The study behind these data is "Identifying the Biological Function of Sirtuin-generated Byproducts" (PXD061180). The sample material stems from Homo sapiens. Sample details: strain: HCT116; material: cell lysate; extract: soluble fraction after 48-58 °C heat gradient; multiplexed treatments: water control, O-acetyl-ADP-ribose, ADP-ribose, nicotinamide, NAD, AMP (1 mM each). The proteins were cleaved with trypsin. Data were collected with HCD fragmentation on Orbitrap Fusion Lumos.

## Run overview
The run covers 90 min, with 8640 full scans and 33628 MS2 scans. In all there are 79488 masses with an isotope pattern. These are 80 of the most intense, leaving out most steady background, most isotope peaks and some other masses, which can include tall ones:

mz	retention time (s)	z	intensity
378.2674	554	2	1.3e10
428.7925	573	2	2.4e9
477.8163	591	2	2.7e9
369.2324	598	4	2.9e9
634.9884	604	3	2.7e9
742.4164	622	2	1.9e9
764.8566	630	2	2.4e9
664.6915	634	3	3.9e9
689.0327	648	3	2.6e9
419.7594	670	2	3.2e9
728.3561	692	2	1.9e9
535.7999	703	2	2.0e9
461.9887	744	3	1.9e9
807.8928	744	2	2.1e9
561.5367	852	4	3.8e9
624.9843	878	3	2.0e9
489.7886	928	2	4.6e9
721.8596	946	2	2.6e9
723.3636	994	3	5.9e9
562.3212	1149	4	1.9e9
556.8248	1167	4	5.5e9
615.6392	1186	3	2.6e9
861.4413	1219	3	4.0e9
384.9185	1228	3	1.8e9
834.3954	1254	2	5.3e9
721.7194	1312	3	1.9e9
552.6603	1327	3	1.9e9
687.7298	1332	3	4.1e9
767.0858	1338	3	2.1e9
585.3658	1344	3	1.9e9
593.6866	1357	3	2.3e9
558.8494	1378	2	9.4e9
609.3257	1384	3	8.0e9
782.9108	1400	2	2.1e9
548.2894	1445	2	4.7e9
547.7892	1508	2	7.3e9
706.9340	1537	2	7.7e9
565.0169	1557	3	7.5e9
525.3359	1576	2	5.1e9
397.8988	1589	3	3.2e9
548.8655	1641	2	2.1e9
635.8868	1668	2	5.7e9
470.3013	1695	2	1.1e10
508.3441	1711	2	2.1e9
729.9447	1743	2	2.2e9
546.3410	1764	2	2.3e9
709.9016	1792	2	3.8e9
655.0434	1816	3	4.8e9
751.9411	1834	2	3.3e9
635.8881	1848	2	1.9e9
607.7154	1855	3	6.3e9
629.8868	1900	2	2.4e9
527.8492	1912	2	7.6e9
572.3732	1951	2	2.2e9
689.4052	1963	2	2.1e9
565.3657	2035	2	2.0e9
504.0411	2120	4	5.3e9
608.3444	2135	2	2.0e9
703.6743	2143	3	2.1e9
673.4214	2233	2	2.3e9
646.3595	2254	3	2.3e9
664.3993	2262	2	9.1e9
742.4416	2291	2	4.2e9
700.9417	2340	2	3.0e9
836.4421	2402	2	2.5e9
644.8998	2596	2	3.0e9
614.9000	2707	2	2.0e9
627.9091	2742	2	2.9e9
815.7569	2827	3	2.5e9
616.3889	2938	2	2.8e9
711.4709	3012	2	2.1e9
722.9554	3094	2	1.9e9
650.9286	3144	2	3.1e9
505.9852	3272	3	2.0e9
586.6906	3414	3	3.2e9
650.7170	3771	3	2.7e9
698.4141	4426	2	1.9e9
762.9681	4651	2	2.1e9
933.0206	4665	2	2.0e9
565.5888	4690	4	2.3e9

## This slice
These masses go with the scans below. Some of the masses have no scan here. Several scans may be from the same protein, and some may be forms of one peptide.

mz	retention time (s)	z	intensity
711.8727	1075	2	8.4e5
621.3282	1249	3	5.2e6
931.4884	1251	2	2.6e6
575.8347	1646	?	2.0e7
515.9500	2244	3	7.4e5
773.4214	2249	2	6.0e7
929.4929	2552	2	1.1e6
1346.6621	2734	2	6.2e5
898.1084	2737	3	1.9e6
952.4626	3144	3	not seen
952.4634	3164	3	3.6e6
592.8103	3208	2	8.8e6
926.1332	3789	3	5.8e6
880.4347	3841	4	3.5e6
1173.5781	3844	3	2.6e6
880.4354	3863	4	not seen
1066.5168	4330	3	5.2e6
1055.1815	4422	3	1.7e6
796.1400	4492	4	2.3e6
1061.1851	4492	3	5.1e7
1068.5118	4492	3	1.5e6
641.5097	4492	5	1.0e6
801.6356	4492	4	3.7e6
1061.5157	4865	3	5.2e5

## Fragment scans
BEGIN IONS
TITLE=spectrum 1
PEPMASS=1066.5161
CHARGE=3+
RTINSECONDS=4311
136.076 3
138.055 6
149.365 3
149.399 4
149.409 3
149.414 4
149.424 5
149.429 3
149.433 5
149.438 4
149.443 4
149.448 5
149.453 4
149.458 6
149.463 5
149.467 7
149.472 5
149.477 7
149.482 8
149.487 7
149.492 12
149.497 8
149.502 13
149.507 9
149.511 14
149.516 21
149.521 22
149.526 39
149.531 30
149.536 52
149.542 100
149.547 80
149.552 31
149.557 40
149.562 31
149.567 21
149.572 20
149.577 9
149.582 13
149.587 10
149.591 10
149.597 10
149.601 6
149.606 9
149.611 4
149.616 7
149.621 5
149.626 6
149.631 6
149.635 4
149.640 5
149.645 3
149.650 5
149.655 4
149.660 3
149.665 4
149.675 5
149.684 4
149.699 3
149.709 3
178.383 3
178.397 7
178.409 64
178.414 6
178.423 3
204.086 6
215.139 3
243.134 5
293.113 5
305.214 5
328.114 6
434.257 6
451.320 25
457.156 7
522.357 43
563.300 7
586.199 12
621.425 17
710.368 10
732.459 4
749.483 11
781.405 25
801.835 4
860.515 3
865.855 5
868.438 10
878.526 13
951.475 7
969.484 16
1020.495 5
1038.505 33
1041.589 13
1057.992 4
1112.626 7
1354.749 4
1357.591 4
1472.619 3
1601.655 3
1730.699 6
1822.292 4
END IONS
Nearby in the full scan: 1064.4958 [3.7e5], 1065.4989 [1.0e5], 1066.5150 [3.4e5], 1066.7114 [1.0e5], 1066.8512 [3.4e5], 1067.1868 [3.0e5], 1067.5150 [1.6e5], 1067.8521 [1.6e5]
Proposed peptides: {"[TMTpro]-EEFASTC[Carbamidomethyl]P[Oxidation]DDEEIELAYEQVAK[TMTpro]": "75%"}
Assignments: imm(Y) at 136.076; cleaved tag at 305.214; b1 at 434.257; y1 at 451.320; y2 at 522.357; b2 at 563.300; y3 at 621.425; b3 at 710.368; y4-NH3 at 732.459; y4 at 749.483; b4 at 781.405; y5-H2O at 860.515; b5 at 868.438; y5 at 878.526; b6-H2O at 951.475; b6 at 969.484; y6 at 1041.589; y7 at 1112.626; y9 at 1354.749; b9 at 1357.591; b10 at 1472.619; b11 at 1601.655; b12 at 1730.699

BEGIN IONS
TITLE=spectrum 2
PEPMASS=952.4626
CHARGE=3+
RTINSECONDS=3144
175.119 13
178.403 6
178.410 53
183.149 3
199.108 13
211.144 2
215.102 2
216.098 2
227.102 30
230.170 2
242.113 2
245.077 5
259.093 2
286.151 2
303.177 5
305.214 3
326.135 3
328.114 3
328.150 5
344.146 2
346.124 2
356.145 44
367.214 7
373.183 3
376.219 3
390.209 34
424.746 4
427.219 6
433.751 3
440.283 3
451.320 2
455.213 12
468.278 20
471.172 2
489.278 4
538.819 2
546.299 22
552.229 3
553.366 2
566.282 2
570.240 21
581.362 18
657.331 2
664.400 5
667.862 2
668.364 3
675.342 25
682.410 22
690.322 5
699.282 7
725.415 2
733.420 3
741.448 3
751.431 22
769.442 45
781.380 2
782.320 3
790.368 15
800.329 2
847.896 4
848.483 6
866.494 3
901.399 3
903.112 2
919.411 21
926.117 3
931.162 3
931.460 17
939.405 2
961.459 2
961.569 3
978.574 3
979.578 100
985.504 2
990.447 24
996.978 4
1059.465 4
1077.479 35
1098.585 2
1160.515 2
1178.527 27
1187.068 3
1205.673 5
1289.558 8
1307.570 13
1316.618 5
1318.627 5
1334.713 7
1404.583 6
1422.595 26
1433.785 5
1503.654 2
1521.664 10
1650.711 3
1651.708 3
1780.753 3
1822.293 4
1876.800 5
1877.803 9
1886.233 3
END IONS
Proposed peptides: {"[TMTpro]-YLTSPLPEEVDETSAEDEGVSQR": "99%"}
Assignments: y1 at 175.119; int PL-CO at 183.149; int PE-CO at 199.108; int PL at 211.144; int VD at 215.102; int SQ at 216.098; int PE at 227.102; int DE at 245.077; int EE at 259.093; y2-NH3 at 286.151; y2 at 303.177; cleaved tag at 305.214; int EVD-H2O at 326.135; int DET-H2O at 328.114; int EVD at 344.146; int DET at 346.124; int PEE at 356.145; y3-NH3 at 373.183; y3 at 390.209; a1 at 440.283; int PEEV at 455.213; b1 at 468.278; y4 at 489.278; y5 at 546.299; a2 at 553.366; int PLPEE at 566.282; int PEEVD at 570.240; b2 at 581.362; y6-H2O at 657.331; b3-H2O at 664.400; y6 at 675.342; b3 at 682.410; int PEEVDE at 699.282; a4 at 741.448; b4-H2O at 751.431; b4 at 769.442; y7 at 790.368; b5-H2O at 848.483; b5 at 866.494; y8-H2O at 901.399; y8 at 919.411; b6-H2O at 961.569; b6 at 979.578; y9 at 990.447; y10-H2O at 1059.465; y10 at 1077.479; y11-H2O at 1160.515; y11 at 1178.527; b8 at 1205.673; y12-H2O at 1289.558; y12 at 1307.570; b9 at 1334.713; y13-H2O at 1404.583; y13 at 1422.595; b10 at 1433.785; y14-H2O at 1503.654; y14 at 1521.664; y15 at 1650.711; y15 isotope at 1651.708; y17 at 1876.800; y17 isotope at 1877.803

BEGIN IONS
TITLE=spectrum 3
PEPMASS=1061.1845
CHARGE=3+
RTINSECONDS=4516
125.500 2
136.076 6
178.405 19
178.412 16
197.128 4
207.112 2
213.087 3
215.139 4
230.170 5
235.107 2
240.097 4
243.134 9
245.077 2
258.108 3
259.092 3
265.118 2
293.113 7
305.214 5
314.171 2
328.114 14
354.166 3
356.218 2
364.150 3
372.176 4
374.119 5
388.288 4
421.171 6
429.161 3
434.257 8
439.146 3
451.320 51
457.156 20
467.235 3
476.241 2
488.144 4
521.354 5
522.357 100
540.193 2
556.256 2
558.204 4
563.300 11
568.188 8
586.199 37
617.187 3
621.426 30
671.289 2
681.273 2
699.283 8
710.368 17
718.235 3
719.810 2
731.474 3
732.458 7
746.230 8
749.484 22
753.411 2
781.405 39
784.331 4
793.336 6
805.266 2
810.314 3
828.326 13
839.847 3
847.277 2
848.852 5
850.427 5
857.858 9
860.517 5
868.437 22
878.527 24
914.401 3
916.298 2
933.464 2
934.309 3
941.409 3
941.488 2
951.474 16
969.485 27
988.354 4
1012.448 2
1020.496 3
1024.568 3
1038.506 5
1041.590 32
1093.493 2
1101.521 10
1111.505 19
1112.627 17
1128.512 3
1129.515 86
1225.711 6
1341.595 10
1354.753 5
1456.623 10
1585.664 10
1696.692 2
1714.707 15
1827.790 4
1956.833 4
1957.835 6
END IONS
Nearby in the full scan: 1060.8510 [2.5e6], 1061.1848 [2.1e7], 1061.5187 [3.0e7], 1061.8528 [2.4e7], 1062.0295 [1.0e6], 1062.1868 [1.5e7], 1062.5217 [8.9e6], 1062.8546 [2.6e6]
Proposed peptides: {"[TMTpro]-EEFASTC[Carbamidomethyl]PDDEEIELAYEQVAK[TMTpro]": "99%"}
Assignments: imm(Y) at 136.076; int AY-CO at 207.112; int PD at 213.087; int EI-CO at 215.139; int AY at 235.107; int EQ-H2O at 240.097; int EI at 243.134; int DE at 245.077; int EQ at 258.108; int EE at 259.092; int YE-CO at 265.118; int YE at 293.113; cleaved tag at 305.214; int ELA at 314.171; int PDD at 328.114; int EEI-H2O at 354.166; int IEL at 356.218; int AYE at 364.150; int EEI at 372.176; int DEE at 374.119; int YEQ at 421.171; b1 at 434.257; y1 at 451.320; int PDDE at 457.156; int C[Carbamidomethyl]PDD at 488.144; y2 at 522.357; b2 at 563.300; int PDDEE at 586.199; y3 at 621.426; int PDDEEI at 699.283; b3 at 710.368; y4-H2O at 731.474; y4-NH3 at 732.458; y4 at 749.484; a4 at 753.411; b4 at 781.405; b5-H2O at 850.427; y5-H2O at 860.517; b5 at 868.437; y5 at 878.527; a6 at 941.488; b6-H2O at 951.474; b6 at 969.485; y6-NH3 at 1024.568; y6 at 1041.590; a7 at 1101.521; b7-H2O at 1111.505; y7 at 1112.627; b7 at 1129.515; y8 at 1225.711; b9 at 1341.595; y9 at 1354.753; b10 at 1456.623; b11 at 1585.664; b12-H2O at 1696.692; b12 at 1714.707; b13 at 1827.790; b14 at 1956.833; b14 isotope at 1957.835

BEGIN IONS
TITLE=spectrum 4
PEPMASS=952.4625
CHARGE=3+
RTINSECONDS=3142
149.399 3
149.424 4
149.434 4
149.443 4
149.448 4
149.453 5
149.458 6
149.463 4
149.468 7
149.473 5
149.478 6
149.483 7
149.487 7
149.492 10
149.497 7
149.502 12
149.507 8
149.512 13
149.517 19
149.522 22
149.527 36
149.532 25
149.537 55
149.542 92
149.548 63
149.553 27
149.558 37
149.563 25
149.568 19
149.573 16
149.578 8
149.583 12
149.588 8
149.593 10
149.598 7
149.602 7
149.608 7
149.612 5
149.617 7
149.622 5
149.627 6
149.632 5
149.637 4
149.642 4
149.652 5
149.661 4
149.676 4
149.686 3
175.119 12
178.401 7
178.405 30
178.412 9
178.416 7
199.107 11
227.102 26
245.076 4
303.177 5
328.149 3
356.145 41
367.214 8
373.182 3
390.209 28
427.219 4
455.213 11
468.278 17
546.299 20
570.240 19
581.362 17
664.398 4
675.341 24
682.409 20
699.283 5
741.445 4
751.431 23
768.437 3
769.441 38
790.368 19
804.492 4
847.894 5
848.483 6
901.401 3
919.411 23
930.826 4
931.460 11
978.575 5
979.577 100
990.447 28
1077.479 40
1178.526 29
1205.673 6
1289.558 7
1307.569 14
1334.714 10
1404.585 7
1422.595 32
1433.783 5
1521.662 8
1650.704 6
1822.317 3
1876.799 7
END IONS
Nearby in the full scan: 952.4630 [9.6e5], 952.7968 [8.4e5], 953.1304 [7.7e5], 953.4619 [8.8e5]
Same precursor as scan 2 and at about the same time. The peaks in common include scan 2's y9, y10, y11, y12, y13, y14, y15 and y17.
Proposed peptides: {"[TMTpro]-YLTSPLPEEVDETSAEDEGVSQR": "99%"}
Assignments: y1 at 175.119; y2 at 303.177; int PEE at 356.145; y3-NH3 at 373.182; y3 at 390.209; int PEEV at 455.213; b1 at 468.278; y5 at 546.299; int PEEVD at 570.240; b2 at 581.362; b3-H2O at 664.398; y6 at 675.341; b3 at 682.409; int PEEVDE at 699.283; a4 at 741.445; b4-H2O at 751.431; b4 at 769.441; y7 at 790.368; b5-H2O at 848.483; y8-H2O at 901.401; y8 at 919.411; b6 at 979.577; y9 at 990.447; y10 at 1077.479; y11 at 1178.526; b8 at 1205.673; y12-H2O at 1289.558; y12 at 1307.569; b9 at 1334.714; y13-H2O at 1404.585; y13 at 1422.595; b10 at 1433.783; y14 at 1521.662; y15 at 1650.704; y17 at 1876.799

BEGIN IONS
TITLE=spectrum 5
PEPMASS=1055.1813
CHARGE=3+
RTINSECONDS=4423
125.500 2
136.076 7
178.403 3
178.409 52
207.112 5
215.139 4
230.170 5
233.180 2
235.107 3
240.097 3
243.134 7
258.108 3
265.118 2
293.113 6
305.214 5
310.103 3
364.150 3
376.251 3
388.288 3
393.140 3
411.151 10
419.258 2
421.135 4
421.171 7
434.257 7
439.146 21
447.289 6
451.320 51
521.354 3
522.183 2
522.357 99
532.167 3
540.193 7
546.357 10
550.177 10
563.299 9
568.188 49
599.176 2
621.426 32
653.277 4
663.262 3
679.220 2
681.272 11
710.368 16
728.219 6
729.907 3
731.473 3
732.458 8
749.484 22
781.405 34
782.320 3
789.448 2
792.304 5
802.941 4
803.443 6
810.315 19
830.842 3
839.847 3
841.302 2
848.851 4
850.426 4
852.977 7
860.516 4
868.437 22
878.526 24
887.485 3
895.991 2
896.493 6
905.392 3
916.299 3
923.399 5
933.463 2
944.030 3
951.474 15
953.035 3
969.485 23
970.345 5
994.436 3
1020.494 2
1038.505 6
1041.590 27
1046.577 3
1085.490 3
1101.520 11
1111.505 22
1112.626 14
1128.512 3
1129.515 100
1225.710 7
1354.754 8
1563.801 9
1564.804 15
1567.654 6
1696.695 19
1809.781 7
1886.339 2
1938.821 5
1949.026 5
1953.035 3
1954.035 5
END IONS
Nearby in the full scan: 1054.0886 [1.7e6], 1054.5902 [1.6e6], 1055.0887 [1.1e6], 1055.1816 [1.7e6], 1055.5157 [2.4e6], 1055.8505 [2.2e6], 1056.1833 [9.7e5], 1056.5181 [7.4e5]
Proposed peptides: {"[TMTpro]-EEFASTC[Carbamidomethyl]PD[Dehydrated]DEEIELAYEQVAK[TMTpro]": "35%", "[TMTpro]-EEFASTC[Carbamidomethyl]PDD[Dehydrated]EEIELAYEQVAK[TMTpro]": "35%", "[TMTpro]-EEFASTC[Carbamidomethyl]PDDE[Dehydrated]EIELAYEQVAK[TMTpro]": "15%"}
Assignments (top candidate): imm(Y) at 136.076; int AY-CO at 207.112; int EI-CO at 215.139; int AY at 235.107; int EQ-H2O at 240.097; int EI at 243.134; int EQ at 258.108; int YE-CO at 265.118; int YE at 293.113; cleaved tag at 305.214; int PD[Dehydrated]D at 310.103; int AYE at 364.150; int YEQ at 421.171; b1 at 434.257; int PD[Dehydrated]DE at 439.146; y1 at 451.320; y2 at 522.357; b2 at 563.299; int PD[Dehydrated]DEE at 568.188; y3 at 621.426; int PD[Dehydrated]DEEI at 681.272; b3 at 710.368; y4-H2O at 731.473; y4-NH3 at 732.458; y4 at 749.484; b4 at 781.405; b5-H2O at 850.426; y5-H2O at 860.516; b5 at 868.437; y5 at 878.526; b6-H2O at 951.474; b6 at 969.485; y6 at 1041.590; a7 at 1101.520; b7-H2O at 1111.505; y7 at 1112.626; b7 at 1129.515; y8 at 1225.710; y9 at 1354.754; b11 at 1567.654; b12 at 1696.695; b13 at 1809.781; b14 at 1938.821

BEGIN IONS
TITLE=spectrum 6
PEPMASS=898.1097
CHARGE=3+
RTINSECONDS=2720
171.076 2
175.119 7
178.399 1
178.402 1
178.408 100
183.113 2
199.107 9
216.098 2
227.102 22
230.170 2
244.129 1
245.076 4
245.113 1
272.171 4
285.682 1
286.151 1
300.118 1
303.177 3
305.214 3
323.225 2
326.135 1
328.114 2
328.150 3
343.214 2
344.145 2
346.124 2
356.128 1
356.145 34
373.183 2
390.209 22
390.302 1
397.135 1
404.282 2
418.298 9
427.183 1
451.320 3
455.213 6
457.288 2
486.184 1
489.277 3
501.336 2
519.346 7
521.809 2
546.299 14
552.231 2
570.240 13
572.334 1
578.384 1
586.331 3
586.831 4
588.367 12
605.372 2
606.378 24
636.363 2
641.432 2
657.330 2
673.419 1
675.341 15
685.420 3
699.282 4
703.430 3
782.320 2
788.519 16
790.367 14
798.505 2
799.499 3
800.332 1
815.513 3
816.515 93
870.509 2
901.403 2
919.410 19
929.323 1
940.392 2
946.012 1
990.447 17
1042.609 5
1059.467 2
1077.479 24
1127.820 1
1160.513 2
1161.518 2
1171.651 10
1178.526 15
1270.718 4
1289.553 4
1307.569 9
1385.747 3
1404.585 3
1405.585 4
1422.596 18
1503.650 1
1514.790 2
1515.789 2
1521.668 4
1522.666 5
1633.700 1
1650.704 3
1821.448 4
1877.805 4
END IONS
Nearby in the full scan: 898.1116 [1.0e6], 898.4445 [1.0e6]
Relative to scan 4, the neutral mass is about 163.06 Da lighter. The peaks in common include that scan's y8, y9, y10, y11, y12, y13, y14 and y15. Moved by the same mass: that scan's b2 to 418.298 (b1 here), b3 to 519.346 (b2 here), b4 to 606.378 (b3 here), b6 to 816.515 (b5 here), b8 to 1042.609 (b7 here).
Proposed peptides: {"[TMTpro]-LTSPLPEEVDETSAEDEGVSQR": "99%"}
Assignments: y1 at 175.119; int PE-CO at 199.107; int SQ at 216.098; int PE at 227.102; int GVS at 244.129; int DE at 245.076; y2-NH3 at 286.151; y2 at 303.177; cleaved tag at 305.214; int EVD-H2O at 326.135; int DET-H2O at 328.114; int EVD at 344.145; int DET at 346.124; int PEE at 356.145; y3-NH3 at 373.183; y3 at 390.209; a1 at 390.302; b1 at 418.298; int PEEV at 455.213; y4 at 489.277; b2-H2O at 501.336; b2 at 519.346; y5 at 546.299; int PEEVD at 570.240; a3 at 578.384; b3-H2O at 588.367; b3 at 606.378; y6-H2O at 657.330; y6 at 675.341; b4-H2O at 685.420; int PEEVDE at 699.282; b4 at 703.430; a5 at 788.519; y7 at 790.367; b5-H2O at 798.505; b5 at 816.515; y8-H2O at 901.403; y8 at 919.410; y9 at 990.447; b7 at 1042.609; y10-H2O at 1059.467; y10 at 1077.479; y11-H2O at 1160.513; y11-H2O isotope at 1161.518; b8 at 1171.651; y11 at 1178.526; b9 at 1270.718; y12-H2O at 1289.553; y12 at 1307.569; b10 at 1385.747; y13-H2O at 1404.585; y13-H2O isotope at 1405.585; y13 at 1422.596; y14-H2O at 1503.650; b11 at 1514.790; b11 isotope at 1515.789; y14 at 1521.668; y14 isotope at 1522.666; y15 at 1650.704

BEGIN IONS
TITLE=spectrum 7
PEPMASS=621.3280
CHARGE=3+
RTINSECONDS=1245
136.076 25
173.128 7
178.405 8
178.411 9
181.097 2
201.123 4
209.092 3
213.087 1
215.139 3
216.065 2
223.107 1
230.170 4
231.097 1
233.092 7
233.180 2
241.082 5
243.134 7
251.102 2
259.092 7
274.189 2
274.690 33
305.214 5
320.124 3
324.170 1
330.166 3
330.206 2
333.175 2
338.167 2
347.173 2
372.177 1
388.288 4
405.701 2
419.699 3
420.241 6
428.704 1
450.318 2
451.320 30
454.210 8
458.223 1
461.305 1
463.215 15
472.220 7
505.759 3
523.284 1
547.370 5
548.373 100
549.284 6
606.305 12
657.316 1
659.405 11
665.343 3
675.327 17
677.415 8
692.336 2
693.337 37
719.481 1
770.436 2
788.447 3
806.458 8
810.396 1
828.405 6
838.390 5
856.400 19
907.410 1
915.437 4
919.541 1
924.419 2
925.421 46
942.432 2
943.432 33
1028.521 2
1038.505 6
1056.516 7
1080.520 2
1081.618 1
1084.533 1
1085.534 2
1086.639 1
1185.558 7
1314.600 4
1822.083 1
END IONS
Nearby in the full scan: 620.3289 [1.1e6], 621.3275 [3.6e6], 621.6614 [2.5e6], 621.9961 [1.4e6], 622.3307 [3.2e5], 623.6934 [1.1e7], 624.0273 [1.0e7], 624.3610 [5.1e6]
Proposed peptides: {"[TMTpro]-DEGSYSLEEPK[TMTpro]": "99%"}
Assignments: imm(Y) at 136.076; int SL-CO at 173.128; int SL at 201.123; int LE-CO at 215.139; int SY-CO at 223.107; int EE-CO at 231.097; int SY-H2O at 233.092; int EE-H2O at 241.082; int LE at 243.134; int SY at 251.102; int EE at 259.092; y2++ at 274.690; cleaved tag at 305.214; int SLE at 330.166; y3-H2O++ at 330.206; int LEE at 372.177; b1 at 420.241; y1 at 451.320; y2 at 548.373; b2 at 549.284; b3 at 606.305; y3-H2O at 659.405; a4 at 665.343; b4-H2O at 675.327; y3 at 677.415; b4 at 693.337; y4-H2O at 788.447; y4 at 806.458; a5 at 828.405; b5-H2O at 838.390; b5 at 856.400; a6 at 915.437; y5 at 919.541; b6-H2O at 925.421; b6 at 943.432; a7 at 1028.521; b7-H2O at 1038.505; b7 at 1056.516; b8 at 1185.558; b9 at 1314.600

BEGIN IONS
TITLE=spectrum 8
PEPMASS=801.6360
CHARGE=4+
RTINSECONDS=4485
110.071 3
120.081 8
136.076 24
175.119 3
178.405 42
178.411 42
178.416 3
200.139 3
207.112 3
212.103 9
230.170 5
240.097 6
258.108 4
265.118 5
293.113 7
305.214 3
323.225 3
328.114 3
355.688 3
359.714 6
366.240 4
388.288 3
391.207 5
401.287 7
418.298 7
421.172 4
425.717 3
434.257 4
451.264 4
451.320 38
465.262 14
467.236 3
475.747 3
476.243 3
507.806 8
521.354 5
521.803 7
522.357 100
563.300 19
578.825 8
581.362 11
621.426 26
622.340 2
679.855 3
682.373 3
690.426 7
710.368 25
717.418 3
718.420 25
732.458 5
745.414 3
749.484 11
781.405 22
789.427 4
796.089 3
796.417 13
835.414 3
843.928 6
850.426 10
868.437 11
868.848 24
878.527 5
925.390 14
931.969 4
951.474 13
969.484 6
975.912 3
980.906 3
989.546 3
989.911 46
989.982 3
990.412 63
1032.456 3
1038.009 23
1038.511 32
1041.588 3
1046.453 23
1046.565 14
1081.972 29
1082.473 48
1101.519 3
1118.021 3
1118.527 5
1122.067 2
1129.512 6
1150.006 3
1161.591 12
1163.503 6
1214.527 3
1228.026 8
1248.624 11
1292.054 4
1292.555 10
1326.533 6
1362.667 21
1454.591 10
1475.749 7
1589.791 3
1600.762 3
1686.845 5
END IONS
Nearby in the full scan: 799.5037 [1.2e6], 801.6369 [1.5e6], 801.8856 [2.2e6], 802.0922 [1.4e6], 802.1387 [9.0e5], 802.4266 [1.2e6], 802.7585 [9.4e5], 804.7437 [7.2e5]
Relative to scan 3, this peptide measures about 21.98 Da heavier. Recurring here: that scan's b6, b7, y1, y2, y3, y4, y5 and y6.
Proposed peptides: {"[TMTpro]-EEFASTC[Carbamidomethyl]PDDEEIELAYEQVAK[TMTpro] plus a sodium ion in place of a proton (+21.982 Da), site not determined": "90%"}
Assignments: imm(F) at 120.081; imm(Y) at 136.076; cleaved tag at 305.214; int PDD at 328.114; int YEQ at 421.172; b1 at 434.257; y1 at 451.320; y2 at 522.357; b2 at 563.300; y3 at 621.426; a3 at 682.373; b3 at 710.368; y4-NH3 at 732.458; y4 at 749.484; b4 at 781.405; b5-H2O at 850.426; b5 at 868.437; y5 at 878.527; y13++ at 931.969; b6-H2O at 951.474; b6 at 969.484; y15++ at 1038.009; y15++ isotope at 1038.511; y6 at 1041.588; a7 at 1101.519; y16++ at 1118.021; y16++ isotope at 1118.527; b7 at 1129.512

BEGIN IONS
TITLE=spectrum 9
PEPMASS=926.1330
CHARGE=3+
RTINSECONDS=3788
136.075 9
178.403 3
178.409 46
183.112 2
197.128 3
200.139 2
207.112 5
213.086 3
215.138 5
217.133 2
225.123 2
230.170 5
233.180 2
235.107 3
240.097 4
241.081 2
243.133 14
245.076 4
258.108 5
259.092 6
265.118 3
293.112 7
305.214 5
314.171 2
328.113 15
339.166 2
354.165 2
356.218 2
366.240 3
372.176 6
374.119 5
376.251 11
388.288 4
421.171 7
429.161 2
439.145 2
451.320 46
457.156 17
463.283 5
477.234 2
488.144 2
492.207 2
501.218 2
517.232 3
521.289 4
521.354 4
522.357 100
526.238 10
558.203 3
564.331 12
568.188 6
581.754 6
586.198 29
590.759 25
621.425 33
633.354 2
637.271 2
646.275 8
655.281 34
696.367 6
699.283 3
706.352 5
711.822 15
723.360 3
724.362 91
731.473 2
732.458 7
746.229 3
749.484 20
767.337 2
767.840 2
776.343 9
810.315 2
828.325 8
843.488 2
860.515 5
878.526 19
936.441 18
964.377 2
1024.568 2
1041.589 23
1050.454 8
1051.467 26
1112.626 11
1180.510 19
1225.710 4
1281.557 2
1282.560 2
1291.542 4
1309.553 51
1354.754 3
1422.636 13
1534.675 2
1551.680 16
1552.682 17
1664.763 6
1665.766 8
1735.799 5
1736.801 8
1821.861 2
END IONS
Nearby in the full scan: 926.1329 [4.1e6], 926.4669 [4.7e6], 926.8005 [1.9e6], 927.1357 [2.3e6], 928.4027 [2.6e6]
Against scan 3, this peptide measures about 405.15 Da lighter. The peaks in common include that scan's y2, y3, y4, y5, y6, y7, y8 and y9. Moved by the same mass: scan 3's b4 to 376.251 (b1 here), b5 to 463.283 (b2 here), b6 to 564.331 (b3 here), b7 to 724.362 (b4 here), b9 to 936.441 (b6 here).
Proposed peptides: {"[TMTpro]-ASTC[Carbamidomethyl]PDDEEIELAYEQVAK[TMTpro]": "99%"}
Assignments: imm(Y) at 136.075; int AY-CO at 207.112; int PD at 213.086; int EI-CO at 215.138; int EI-H2O at 225.123; int AY at 235.107; int EQ-H2O at 240.097; int EE-H2O at 241.081; int EI at 243.133; int DE at 245.076; int EQ at 258.108; int EE at 259.092; int YE-CO at 265.118; int YE at 293.112; cleaved tag at 305.214; int ELA at 314.171; int PDD at 328.113; int EEI-H2O at 354.165; int IEL at 356.218; int EEI at 372.176; int DEE at 374.119; b1 at 376.251; int YEQ at 421.171; y1 at 451.320; int PDDE at 457.156; b2 at 463.283; int ELAY at 477.234; int C[Carbamidomethyl]PDD at 488.144; int AYEQ at 492.207; int EEIE at 501.218; y2 at 522.357; b3 at 564.331; int PDDEE at 586.198; y3 at 621.425; a4 at 696.367; int PDDEEI at 699.283; b4-H2O at 706.352; b4 at 724.362; y4-H2O at 731.473; y4-NH3 at 732.458; y4 at 749.484; y5-H2O at 860.515; y5 at 878.526; b6 at 936.441; y6-NH3 at 1024.568; y6 at 1041.589; b7 at 1051.467; y7 at 1112.626; b8 at 1180.510; y8 at 1225.710; a9 at 1281.557; a9 isotope at 1282.560; b9-H2O at 1291.542; b9 at 1309.553; y9 at 1354.754; b10 at 1422.636; b11 at 1551.680; b11 isotope at 1552.682; b12 at 1664.763; b12 isotope at 1665.766; b13 at 1735.799; b13 isotope at 1736.801

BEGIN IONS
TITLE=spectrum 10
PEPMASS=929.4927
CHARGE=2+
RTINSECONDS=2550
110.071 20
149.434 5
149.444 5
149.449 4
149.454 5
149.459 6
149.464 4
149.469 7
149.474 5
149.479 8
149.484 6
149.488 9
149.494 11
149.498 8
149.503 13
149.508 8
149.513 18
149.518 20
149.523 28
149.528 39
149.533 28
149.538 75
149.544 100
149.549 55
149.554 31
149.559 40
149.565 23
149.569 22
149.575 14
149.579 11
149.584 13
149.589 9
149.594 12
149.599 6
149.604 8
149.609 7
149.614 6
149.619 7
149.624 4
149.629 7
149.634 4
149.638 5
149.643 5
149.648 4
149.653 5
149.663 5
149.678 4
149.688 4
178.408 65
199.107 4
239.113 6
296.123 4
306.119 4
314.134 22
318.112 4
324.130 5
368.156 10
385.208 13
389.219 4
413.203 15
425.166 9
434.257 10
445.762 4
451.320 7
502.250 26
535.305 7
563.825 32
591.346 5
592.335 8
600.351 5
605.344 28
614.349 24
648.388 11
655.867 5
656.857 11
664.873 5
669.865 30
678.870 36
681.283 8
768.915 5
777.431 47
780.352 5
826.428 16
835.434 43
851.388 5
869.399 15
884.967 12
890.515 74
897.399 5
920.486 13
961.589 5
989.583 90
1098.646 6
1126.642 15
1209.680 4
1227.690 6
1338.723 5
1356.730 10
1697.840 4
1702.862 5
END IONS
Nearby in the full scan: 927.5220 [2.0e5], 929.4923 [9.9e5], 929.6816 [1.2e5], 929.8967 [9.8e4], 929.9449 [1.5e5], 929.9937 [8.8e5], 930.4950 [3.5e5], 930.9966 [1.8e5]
Proposed peptides: {"[TMTpro]-ETIELVHTEPTDVA": "99%"}
Assignments: imm(H) at 110.071; int PTD-H2O at 296.123; int PTD at 314.134; int HTE at 368.156; int PTDV at 413.203; b1 at 434.257; y5 at 502.250; b2 at 535.305; b7++ at 563.825; b8-H2O++ at 605.344; b8++ at 614.349; b3 at 648.388; b9-H2O++ at 669.865; b9++ at 678.870; b11-H2O++ at 768.915; b4 at 777.431; b12-H2O++ at 826.428; b12++ at 835.434; y8-H2O at 851.388; y8 at 869.399; b13++ at 884.967; b5 at 890.515; precursor-H2O++ at 920.486; a6 at 961.589; b6 at 989.583; a7 at 1098.646; b7 at 1126.642; b8-H2O at 1209.680; b8 at 1227.690; b9-H2O at 1338.723; b9 at 1356.730

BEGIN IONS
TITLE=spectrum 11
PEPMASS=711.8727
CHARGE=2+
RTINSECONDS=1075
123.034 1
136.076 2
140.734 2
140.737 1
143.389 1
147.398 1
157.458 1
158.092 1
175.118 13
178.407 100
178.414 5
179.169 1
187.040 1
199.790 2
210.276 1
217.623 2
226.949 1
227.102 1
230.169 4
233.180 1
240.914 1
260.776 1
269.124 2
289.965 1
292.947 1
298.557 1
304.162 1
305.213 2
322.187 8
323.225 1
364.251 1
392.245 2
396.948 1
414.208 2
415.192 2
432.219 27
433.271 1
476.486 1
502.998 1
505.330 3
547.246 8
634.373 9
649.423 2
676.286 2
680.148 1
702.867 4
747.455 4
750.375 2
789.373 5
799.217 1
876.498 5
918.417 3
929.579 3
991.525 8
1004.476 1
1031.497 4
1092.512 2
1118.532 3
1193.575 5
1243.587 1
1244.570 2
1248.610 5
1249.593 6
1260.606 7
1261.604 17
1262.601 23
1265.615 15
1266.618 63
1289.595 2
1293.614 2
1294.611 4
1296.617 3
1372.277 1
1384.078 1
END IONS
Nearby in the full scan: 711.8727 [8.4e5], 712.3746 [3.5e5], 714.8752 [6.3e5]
Proposed peptides: {"[TMTpro]-SLELEDQER": "99%"}
Assignments: y1-NH3 at 158.092; y1 at 175.118; y2 at 304.162; cleaved tag at 305.213; a1 at 364.251; b1 at 392.245; y3-H2O at 414.208; y3-NH3 at 415.192; y3 at 432.219; b2 at 505.330; y4 at 547.246; b3 at 634.373; y5 at 676.286; precursor-H2O++ at 702.867; b4 at 747.455; y6 at 789.373; b5 at 876.498; y7 at 918.417; b6 at 991.525; y8 at 1031.497

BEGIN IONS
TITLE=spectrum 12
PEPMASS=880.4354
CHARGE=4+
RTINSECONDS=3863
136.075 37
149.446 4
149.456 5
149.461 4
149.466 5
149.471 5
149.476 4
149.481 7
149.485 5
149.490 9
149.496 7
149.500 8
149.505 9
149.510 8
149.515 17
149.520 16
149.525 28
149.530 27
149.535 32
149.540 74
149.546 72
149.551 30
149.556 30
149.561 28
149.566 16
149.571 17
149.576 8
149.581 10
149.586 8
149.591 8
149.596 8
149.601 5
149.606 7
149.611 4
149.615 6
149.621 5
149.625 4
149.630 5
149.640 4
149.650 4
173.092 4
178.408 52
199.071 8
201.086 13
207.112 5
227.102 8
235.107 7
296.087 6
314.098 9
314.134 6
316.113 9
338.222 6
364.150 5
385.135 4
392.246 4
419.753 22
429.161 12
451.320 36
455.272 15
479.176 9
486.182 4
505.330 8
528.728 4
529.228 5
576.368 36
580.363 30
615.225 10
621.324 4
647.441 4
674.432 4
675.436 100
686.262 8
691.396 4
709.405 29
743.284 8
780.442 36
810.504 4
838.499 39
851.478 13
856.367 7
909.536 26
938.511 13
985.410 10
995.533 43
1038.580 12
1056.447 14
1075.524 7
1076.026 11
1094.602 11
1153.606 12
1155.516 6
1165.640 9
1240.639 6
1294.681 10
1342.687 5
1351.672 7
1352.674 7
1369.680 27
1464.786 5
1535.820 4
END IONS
Proposed peptides: {"[TMTpro]-SLAVYAEDSEPESDGEAGIEAVGSAAEEK[TMTpro]": "99%"}
Assignments: imm(Y) at 136.075; int SEP at 314.134; int AED at 316.113; int YAE at 364.150; b1 at 392.246; int DSEP at 429.161; y1 at 451.320; int YAED at 479.176; int PESDG at 486.182; b2 at 505.330; b3 at 576.368; y2 at 580.363; int PESDGE at 615.225; a4 at 647.441; b4 at 675.436; y3-H2O at 691.396; y3 at 709.405; y4 at 780.442; a5 at 810.504; b5 at 838.499; y5 at 851.478; b6 at 909.536; y6 at 938.511; y7 at 995.533; b7 at 1038.580; y19++ at 1075.524; y19++ isotope at 1076.026; y8 at 1094.602; b8 at 1153.606; y9 at 1165.640; b9 at 1240.639; y10 at 1294.681; b10-H2O at 1351.672; b10-H2O isotope at 1352.674; b10 at 1369.680; y12 at 1464.786; y13 at 1535.820

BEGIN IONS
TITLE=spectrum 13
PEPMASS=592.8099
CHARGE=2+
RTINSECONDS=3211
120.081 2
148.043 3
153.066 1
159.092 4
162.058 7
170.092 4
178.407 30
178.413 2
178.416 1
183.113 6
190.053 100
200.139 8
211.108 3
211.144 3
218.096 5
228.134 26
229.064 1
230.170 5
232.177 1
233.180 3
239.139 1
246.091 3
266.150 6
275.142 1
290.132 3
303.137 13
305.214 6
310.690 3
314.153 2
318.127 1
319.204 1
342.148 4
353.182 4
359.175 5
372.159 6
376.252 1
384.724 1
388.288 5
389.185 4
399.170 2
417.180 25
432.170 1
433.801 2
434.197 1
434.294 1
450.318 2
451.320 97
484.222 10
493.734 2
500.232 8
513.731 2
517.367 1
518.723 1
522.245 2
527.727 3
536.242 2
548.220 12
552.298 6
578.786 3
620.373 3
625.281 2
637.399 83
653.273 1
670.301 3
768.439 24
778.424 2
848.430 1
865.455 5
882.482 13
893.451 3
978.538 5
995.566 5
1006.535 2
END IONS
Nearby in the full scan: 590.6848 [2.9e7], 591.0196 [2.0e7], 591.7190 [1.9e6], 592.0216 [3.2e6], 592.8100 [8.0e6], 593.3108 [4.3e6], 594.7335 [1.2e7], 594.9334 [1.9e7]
Proposed peptides: {"[Acetyl]-M[Oxidation]VGAMWK[TMTpro]": "95%"}
Assignments: imm(W) at 159.092; a1 at 162.058; b1 at 190.053; int VGA at 228.134; int MW-CO at 290.132; cleaved tag at 305.214; int MW at 318.127; b4-CH4SO at 353.182; int VGAM at 359.175; a4 at 389.185; b4-H2O at 399.170; b4 at 417.180; y1-NH3 at 434.294; y1 at 451.320; b5-CH4SO at 484.222; b5 at 548.220; y2-NH3 at 620.373; y2 at 637.399; b6-CH4SO at 670.301; y3 at 768.439; y6-NH3 at 978.538; y6 at 995.566

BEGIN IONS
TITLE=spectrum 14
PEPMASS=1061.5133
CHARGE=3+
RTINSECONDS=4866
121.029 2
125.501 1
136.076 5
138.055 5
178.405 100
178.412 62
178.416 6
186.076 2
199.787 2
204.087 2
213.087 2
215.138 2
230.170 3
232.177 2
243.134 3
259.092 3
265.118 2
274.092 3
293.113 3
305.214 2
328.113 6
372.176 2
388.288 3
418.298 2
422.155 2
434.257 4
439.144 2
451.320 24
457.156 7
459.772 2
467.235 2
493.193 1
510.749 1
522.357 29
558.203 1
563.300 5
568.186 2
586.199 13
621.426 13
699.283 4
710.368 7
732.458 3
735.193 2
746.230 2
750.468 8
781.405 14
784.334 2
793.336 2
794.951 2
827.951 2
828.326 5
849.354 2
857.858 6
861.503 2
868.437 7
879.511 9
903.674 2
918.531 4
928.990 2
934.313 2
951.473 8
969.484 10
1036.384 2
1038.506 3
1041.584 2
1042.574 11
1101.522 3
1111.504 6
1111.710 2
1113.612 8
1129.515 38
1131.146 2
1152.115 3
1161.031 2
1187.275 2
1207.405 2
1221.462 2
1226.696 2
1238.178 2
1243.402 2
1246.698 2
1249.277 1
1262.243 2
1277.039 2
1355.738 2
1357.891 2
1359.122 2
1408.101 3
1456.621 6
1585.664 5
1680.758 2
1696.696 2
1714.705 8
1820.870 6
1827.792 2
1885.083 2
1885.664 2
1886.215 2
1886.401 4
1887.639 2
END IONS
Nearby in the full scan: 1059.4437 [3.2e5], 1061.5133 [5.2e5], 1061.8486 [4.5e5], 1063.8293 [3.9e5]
Relative to scan 3, this peptide measures about 0.99 Da heavier. Shared peaks include that scan's b7, b10, b11, b12, b13, y1, y2 and y3. Moved by the same mass: that scan's y4 to 750.468, y5 to 879.511, y6 to 1042.574, y7 to 1113.612, y8 to 1226.696.
Proposed peptides: {"[TMTpro]-EEFASTC[Carbamidomethyl]PDDEEIELAYEQ[Deamidated]VAK[TMTpro]": "99%"}
Assignments: imm(Y) at 136.076; cleaved tag at 305.214; int PDD at 328.113; int EEI at 372.176; int YEQ[Deamidated] at 422.155; b1 at 434.257; y1 at 451.320; int PDDE at 457.156; int AYEQ[Deamidated] at 493.193; y2 at 522.357; b2 at 563.300; int PDDEE at 586.199; y3 at 621.426; int PDDEEI at 699.283; b3 at 710.368; y4-H2O at 732.458; y4 at 750.468; b4 at 781.405; y5-H2O at 861.503; b5 at 868.437; y5 at 879.511; b6-H2O at 951.473; b6 at 969.484; y6 at 1042.574; a7 at 1101.522; b7-H2O at 1111.504; y7 at 1113.612; b7 at 1129.515; y8 at 1226.696; y9 at 1355.738; b10 at 1456.621; b11 at 1585.664; b12-H2O at 1696.696; b12 at 1714.705; b13 at 1827.792

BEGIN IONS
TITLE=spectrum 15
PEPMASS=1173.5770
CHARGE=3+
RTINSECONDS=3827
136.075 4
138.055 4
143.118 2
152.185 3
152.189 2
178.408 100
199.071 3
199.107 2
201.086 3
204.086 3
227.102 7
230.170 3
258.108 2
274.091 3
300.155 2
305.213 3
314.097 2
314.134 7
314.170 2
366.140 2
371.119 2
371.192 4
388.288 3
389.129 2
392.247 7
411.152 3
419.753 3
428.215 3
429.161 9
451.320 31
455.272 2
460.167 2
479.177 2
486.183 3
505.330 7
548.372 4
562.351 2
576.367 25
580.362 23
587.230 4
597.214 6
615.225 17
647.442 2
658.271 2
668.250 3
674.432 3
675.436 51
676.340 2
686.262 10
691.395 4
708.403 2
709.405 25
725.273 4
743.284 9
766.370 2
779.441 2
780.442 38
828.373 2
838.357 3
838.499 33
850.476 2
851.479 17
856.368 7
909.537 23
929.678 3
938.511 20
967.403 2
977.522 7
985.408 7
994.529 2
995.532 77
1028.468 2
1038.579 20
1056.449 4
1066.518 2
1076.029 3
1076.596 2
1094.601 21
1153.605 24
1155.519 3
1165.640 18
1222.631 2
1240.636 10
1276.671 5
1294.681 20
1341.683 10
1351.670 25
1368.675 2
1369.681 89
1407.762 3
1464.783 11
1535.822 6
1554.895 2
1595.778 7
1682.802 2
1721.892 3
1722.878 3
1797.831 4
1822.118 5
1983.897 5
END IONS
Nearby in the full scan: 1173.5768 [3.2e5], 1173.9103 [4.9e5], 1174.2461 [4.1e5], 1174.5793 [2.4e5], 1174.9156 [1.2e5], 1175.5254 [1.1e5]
The same neutral mass as scan 12, in a different charge state. The peaks in common include that scan's y5, y6, y7, y8, y9, y10, y12 and y13.
Proposed peptides: {"[TMTpro]-SLAVYAEDSEPESDGEAGIEAVGSAAEEK[TMTpro]": "99%"}
Assignments: imm(Y) at 136.075; int EP-CO at 199.107; int AE at 201.086; int EP at 227.102; int GEA at 258.108; int GIE at 300.155; cleaved tag at 305.213; int SEP at 314.134; int IEA at 314.170; int EAGI at 371.192; int ESDG at 389.129; b1 at 392.247; int DSEP at 429.161; y1 at 451.320; int YAED at 479.177; int PESDG at 486.183; b2 at 505.330; a3 at 548.372; y2-H2O at 562.351; b3 at 576.367; y2 at 580.362; int PESDGE at 615.225; a4 at 647.442; b4 at 675.436; y3-H2O at 691.395; y3 at 709.405; y4 at 780.442; b5 at 838.499; y5 at 851.479; b6 at 909.537; y6 at 938.511; y7-H2O at 977.522; y7 at 995.532; b7 at 1038.579; y19-H2O++ at 1066.518; y8-H2O at 1076.596; y8 at 1094.601; b8 at 1153.605; y9 at 1165.640; b9-H2O at 1222.631; b9 at 1240.636; y10-H2O at 1276.671; y10 at 1294.681; a10 at 1341.683; b10-H2O at 1351.670; b10 at 1369.681; y11 at 1407.762; y12 at 1464.783; y13 at 1535.822; b12 at 1595.778; b13 at 1682.802; y15 at 1721.892; b14 at 1797.831; b16 at 1983.897

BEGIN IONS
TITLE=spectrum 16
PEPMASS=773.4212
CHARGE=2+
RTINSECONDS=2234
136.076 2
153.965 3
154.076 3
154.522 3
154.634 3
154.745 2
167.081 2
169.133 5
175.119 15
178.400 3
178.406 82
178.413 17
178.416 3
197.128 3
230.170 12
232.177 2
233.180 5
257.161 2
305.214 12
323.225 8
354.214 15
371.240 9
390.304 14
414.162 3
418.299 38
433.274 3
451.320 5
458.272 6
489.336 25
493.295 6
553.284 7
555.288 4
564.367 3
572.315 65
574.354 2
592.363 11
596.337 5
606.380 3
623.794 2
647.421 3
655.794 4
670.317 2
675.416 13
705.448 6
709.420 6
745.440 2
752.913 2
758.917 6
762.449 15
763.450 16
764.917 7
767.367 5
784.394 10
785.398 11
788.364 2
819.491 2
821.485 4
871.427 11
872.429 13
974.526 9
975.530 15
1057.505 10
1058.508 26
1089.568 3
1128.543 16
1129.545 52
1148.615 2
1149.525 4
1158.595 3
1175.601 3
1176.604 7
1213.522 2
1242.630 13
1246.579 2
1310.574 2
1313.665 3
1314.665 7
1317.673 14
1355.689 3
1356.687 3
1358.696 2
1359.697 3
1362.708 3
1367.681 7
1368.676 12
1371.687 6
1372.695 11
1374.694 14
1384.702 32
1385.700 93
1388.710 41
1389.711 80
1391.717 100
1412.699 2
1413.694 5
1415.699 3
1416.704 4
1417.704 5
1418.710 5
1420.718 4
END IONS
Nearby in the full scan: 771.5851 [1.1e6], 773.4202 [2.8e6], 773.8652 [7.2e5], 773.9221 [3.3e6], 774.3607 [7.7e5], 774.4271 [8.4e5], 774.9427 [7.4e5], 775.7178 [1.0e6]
Proposed peptides: {"[TMTpro]-LAWSPDNSPVR": "99%"}
Assignments: y1 at 175.119; y2-NH3 at 257.161; cleaved tag at 305.214; y3-NH3 at 354.214; y3 at 371.240; a1 at 390.304; int SPDN at 414.162; b1 at 418.299; y4 at 458.272; b2 at 489.336; y5-NH3 at 555.288; y5 at 572.315; a3 at 647.421; y6-NH3 at 670.317; b3 at 675.416; b4 at 762.449; y7-NH3 at 767.367; y7 at 784.394; y8 at 871.427; b6 at 974.526; y9 at 1057.505; y10 at 1128.543; b8 at 1175.601

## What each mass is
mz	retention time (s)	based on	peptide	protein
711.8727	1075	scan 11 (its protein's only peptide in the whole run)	[TMTpro]-SLELEDQER	NUP62 (rests on one peptide)
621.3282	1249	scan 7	[TMTpro]-DEGSYSLEEPK[TMTpro]	SDC1
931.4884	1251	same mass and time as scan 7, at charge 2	[TMTpro]-DEGSYSLEEPK[TMTpro]	SDC1
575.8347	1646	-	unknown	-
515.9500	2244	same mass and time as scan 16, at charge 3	[TMTpro]-LAWSPDNSPVR	TWF2
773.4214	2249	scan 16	[TMTpro]-LAWSPDNSPVR	TWF2
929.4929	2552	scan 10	[TMTpro]-ETIELVHTEPTDVA	TWF2
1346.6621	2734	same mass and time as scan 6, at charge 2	[TMTpro]-LTSPLPEEVDETSAEDEGVSQR	CLIC1
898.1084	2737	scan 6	[TMTpro]-LTSPLPEEVDETSAEDEGVSQR	CLIC1
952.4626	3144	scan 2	[TMTpro]-YLTSPLPEEVDETSAEDEGVSQR	CLIC1
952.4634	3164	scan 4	[TMTpro]-YLTSPLPEEVDETSAEDEGVSQR	CLIC1
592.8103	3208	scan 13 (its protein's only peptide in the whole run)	[Acetyl]-M[Oxidation]VGAMWK[TMTpro]	CPVL (rests on one peptide)
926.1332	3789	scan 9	[TMTpro]-ASTC[Carbamidomethyl]PDDEEIELAYEQVAK[TMTpro]	CLIC1
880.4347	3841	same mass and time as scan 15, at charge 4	[TMTpro]-SLAVYAEDSEPESDGEAGIEAVGSAAEEK[TMTpro]	SAP30BP
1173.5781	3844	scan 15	[TMTpro]-SLAVYAEDSEPESDGEAGIEAVGSAAEEK[TMTpro]	SAP30BP
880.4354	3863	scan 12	[TMTpro]-SLAVYAEDSEPESDGEAGIEAVGSAAEEK[TMTpro]	SAP30BP
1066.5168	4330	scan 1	[TMTpro]-EEFASTC[Carbamidomethyl]P[Oxidation]DDEEIELAYEQVAK[TMTpro] (uncertain)	CLIC1, if the peptide is right
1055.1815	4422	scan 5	[TMTpro]-EEFASTC[Carbamidomethyl]PD[Dehydrated]DEEIELAYEQVAK[TMTpro] (site uncertain)	CLIC1
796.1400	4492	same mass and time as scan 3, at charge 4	[TMTpro]-EEFASTC[Carbamidomethyl]PDDEEIELAYEQVAK[TMTpro]	CLIC1
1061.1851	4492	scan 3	[TMTpro]-EEFASTC[Carbamidomethyl]PDDEEIELAYEQVAK[TMTpro]	CLIC1
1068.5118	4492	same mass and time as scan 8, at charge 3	[TMTpro]-EEFASTC[Carbamidomethyl]PDDEEIELAYEQVAK[TMTpro] plus a sodium ion in place of a proton (+21.982 Da), site not determined	CLIC1
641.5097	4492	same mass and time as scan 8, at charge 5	[TMTpro]-EEFASTC[Carbamidomethyl]PDDEEIELAYEQVAK[TMTpro] with a sodium ion in place of a proton (+21.982 Da); the site is not settled	CLIC1
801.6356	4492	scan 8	[TMTpro]-EEFASTC[Carbamidomethyl]PDDEEIELAYEQVAK[TMTpro], carrying a sodium ion in place of a proton (+21.982 Da) at an undetermined site	CLIC1
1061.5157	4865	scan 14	[TMTpro]-EEFASTC[Carbamidomethyl]PDDEEIELAYEQ[Deamidated]VAK[TMTpro]	CLIC1

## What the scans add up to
- Scans 2, 3, 4, 5, 6, 8, 9 and 14: 4 peptides of Chloride intracellular channel protein 1 (CLIC1, O00299). These scans cover residues 143-165 and 217-238 of its 241 residues. Scan 1 may belong here too.
- Scans 10 and 16: 2 peptides of Twinfilin-2 (TWF2, Q6IBS0). These scans cover residues 86-96 and 210-223 of its 349 residues.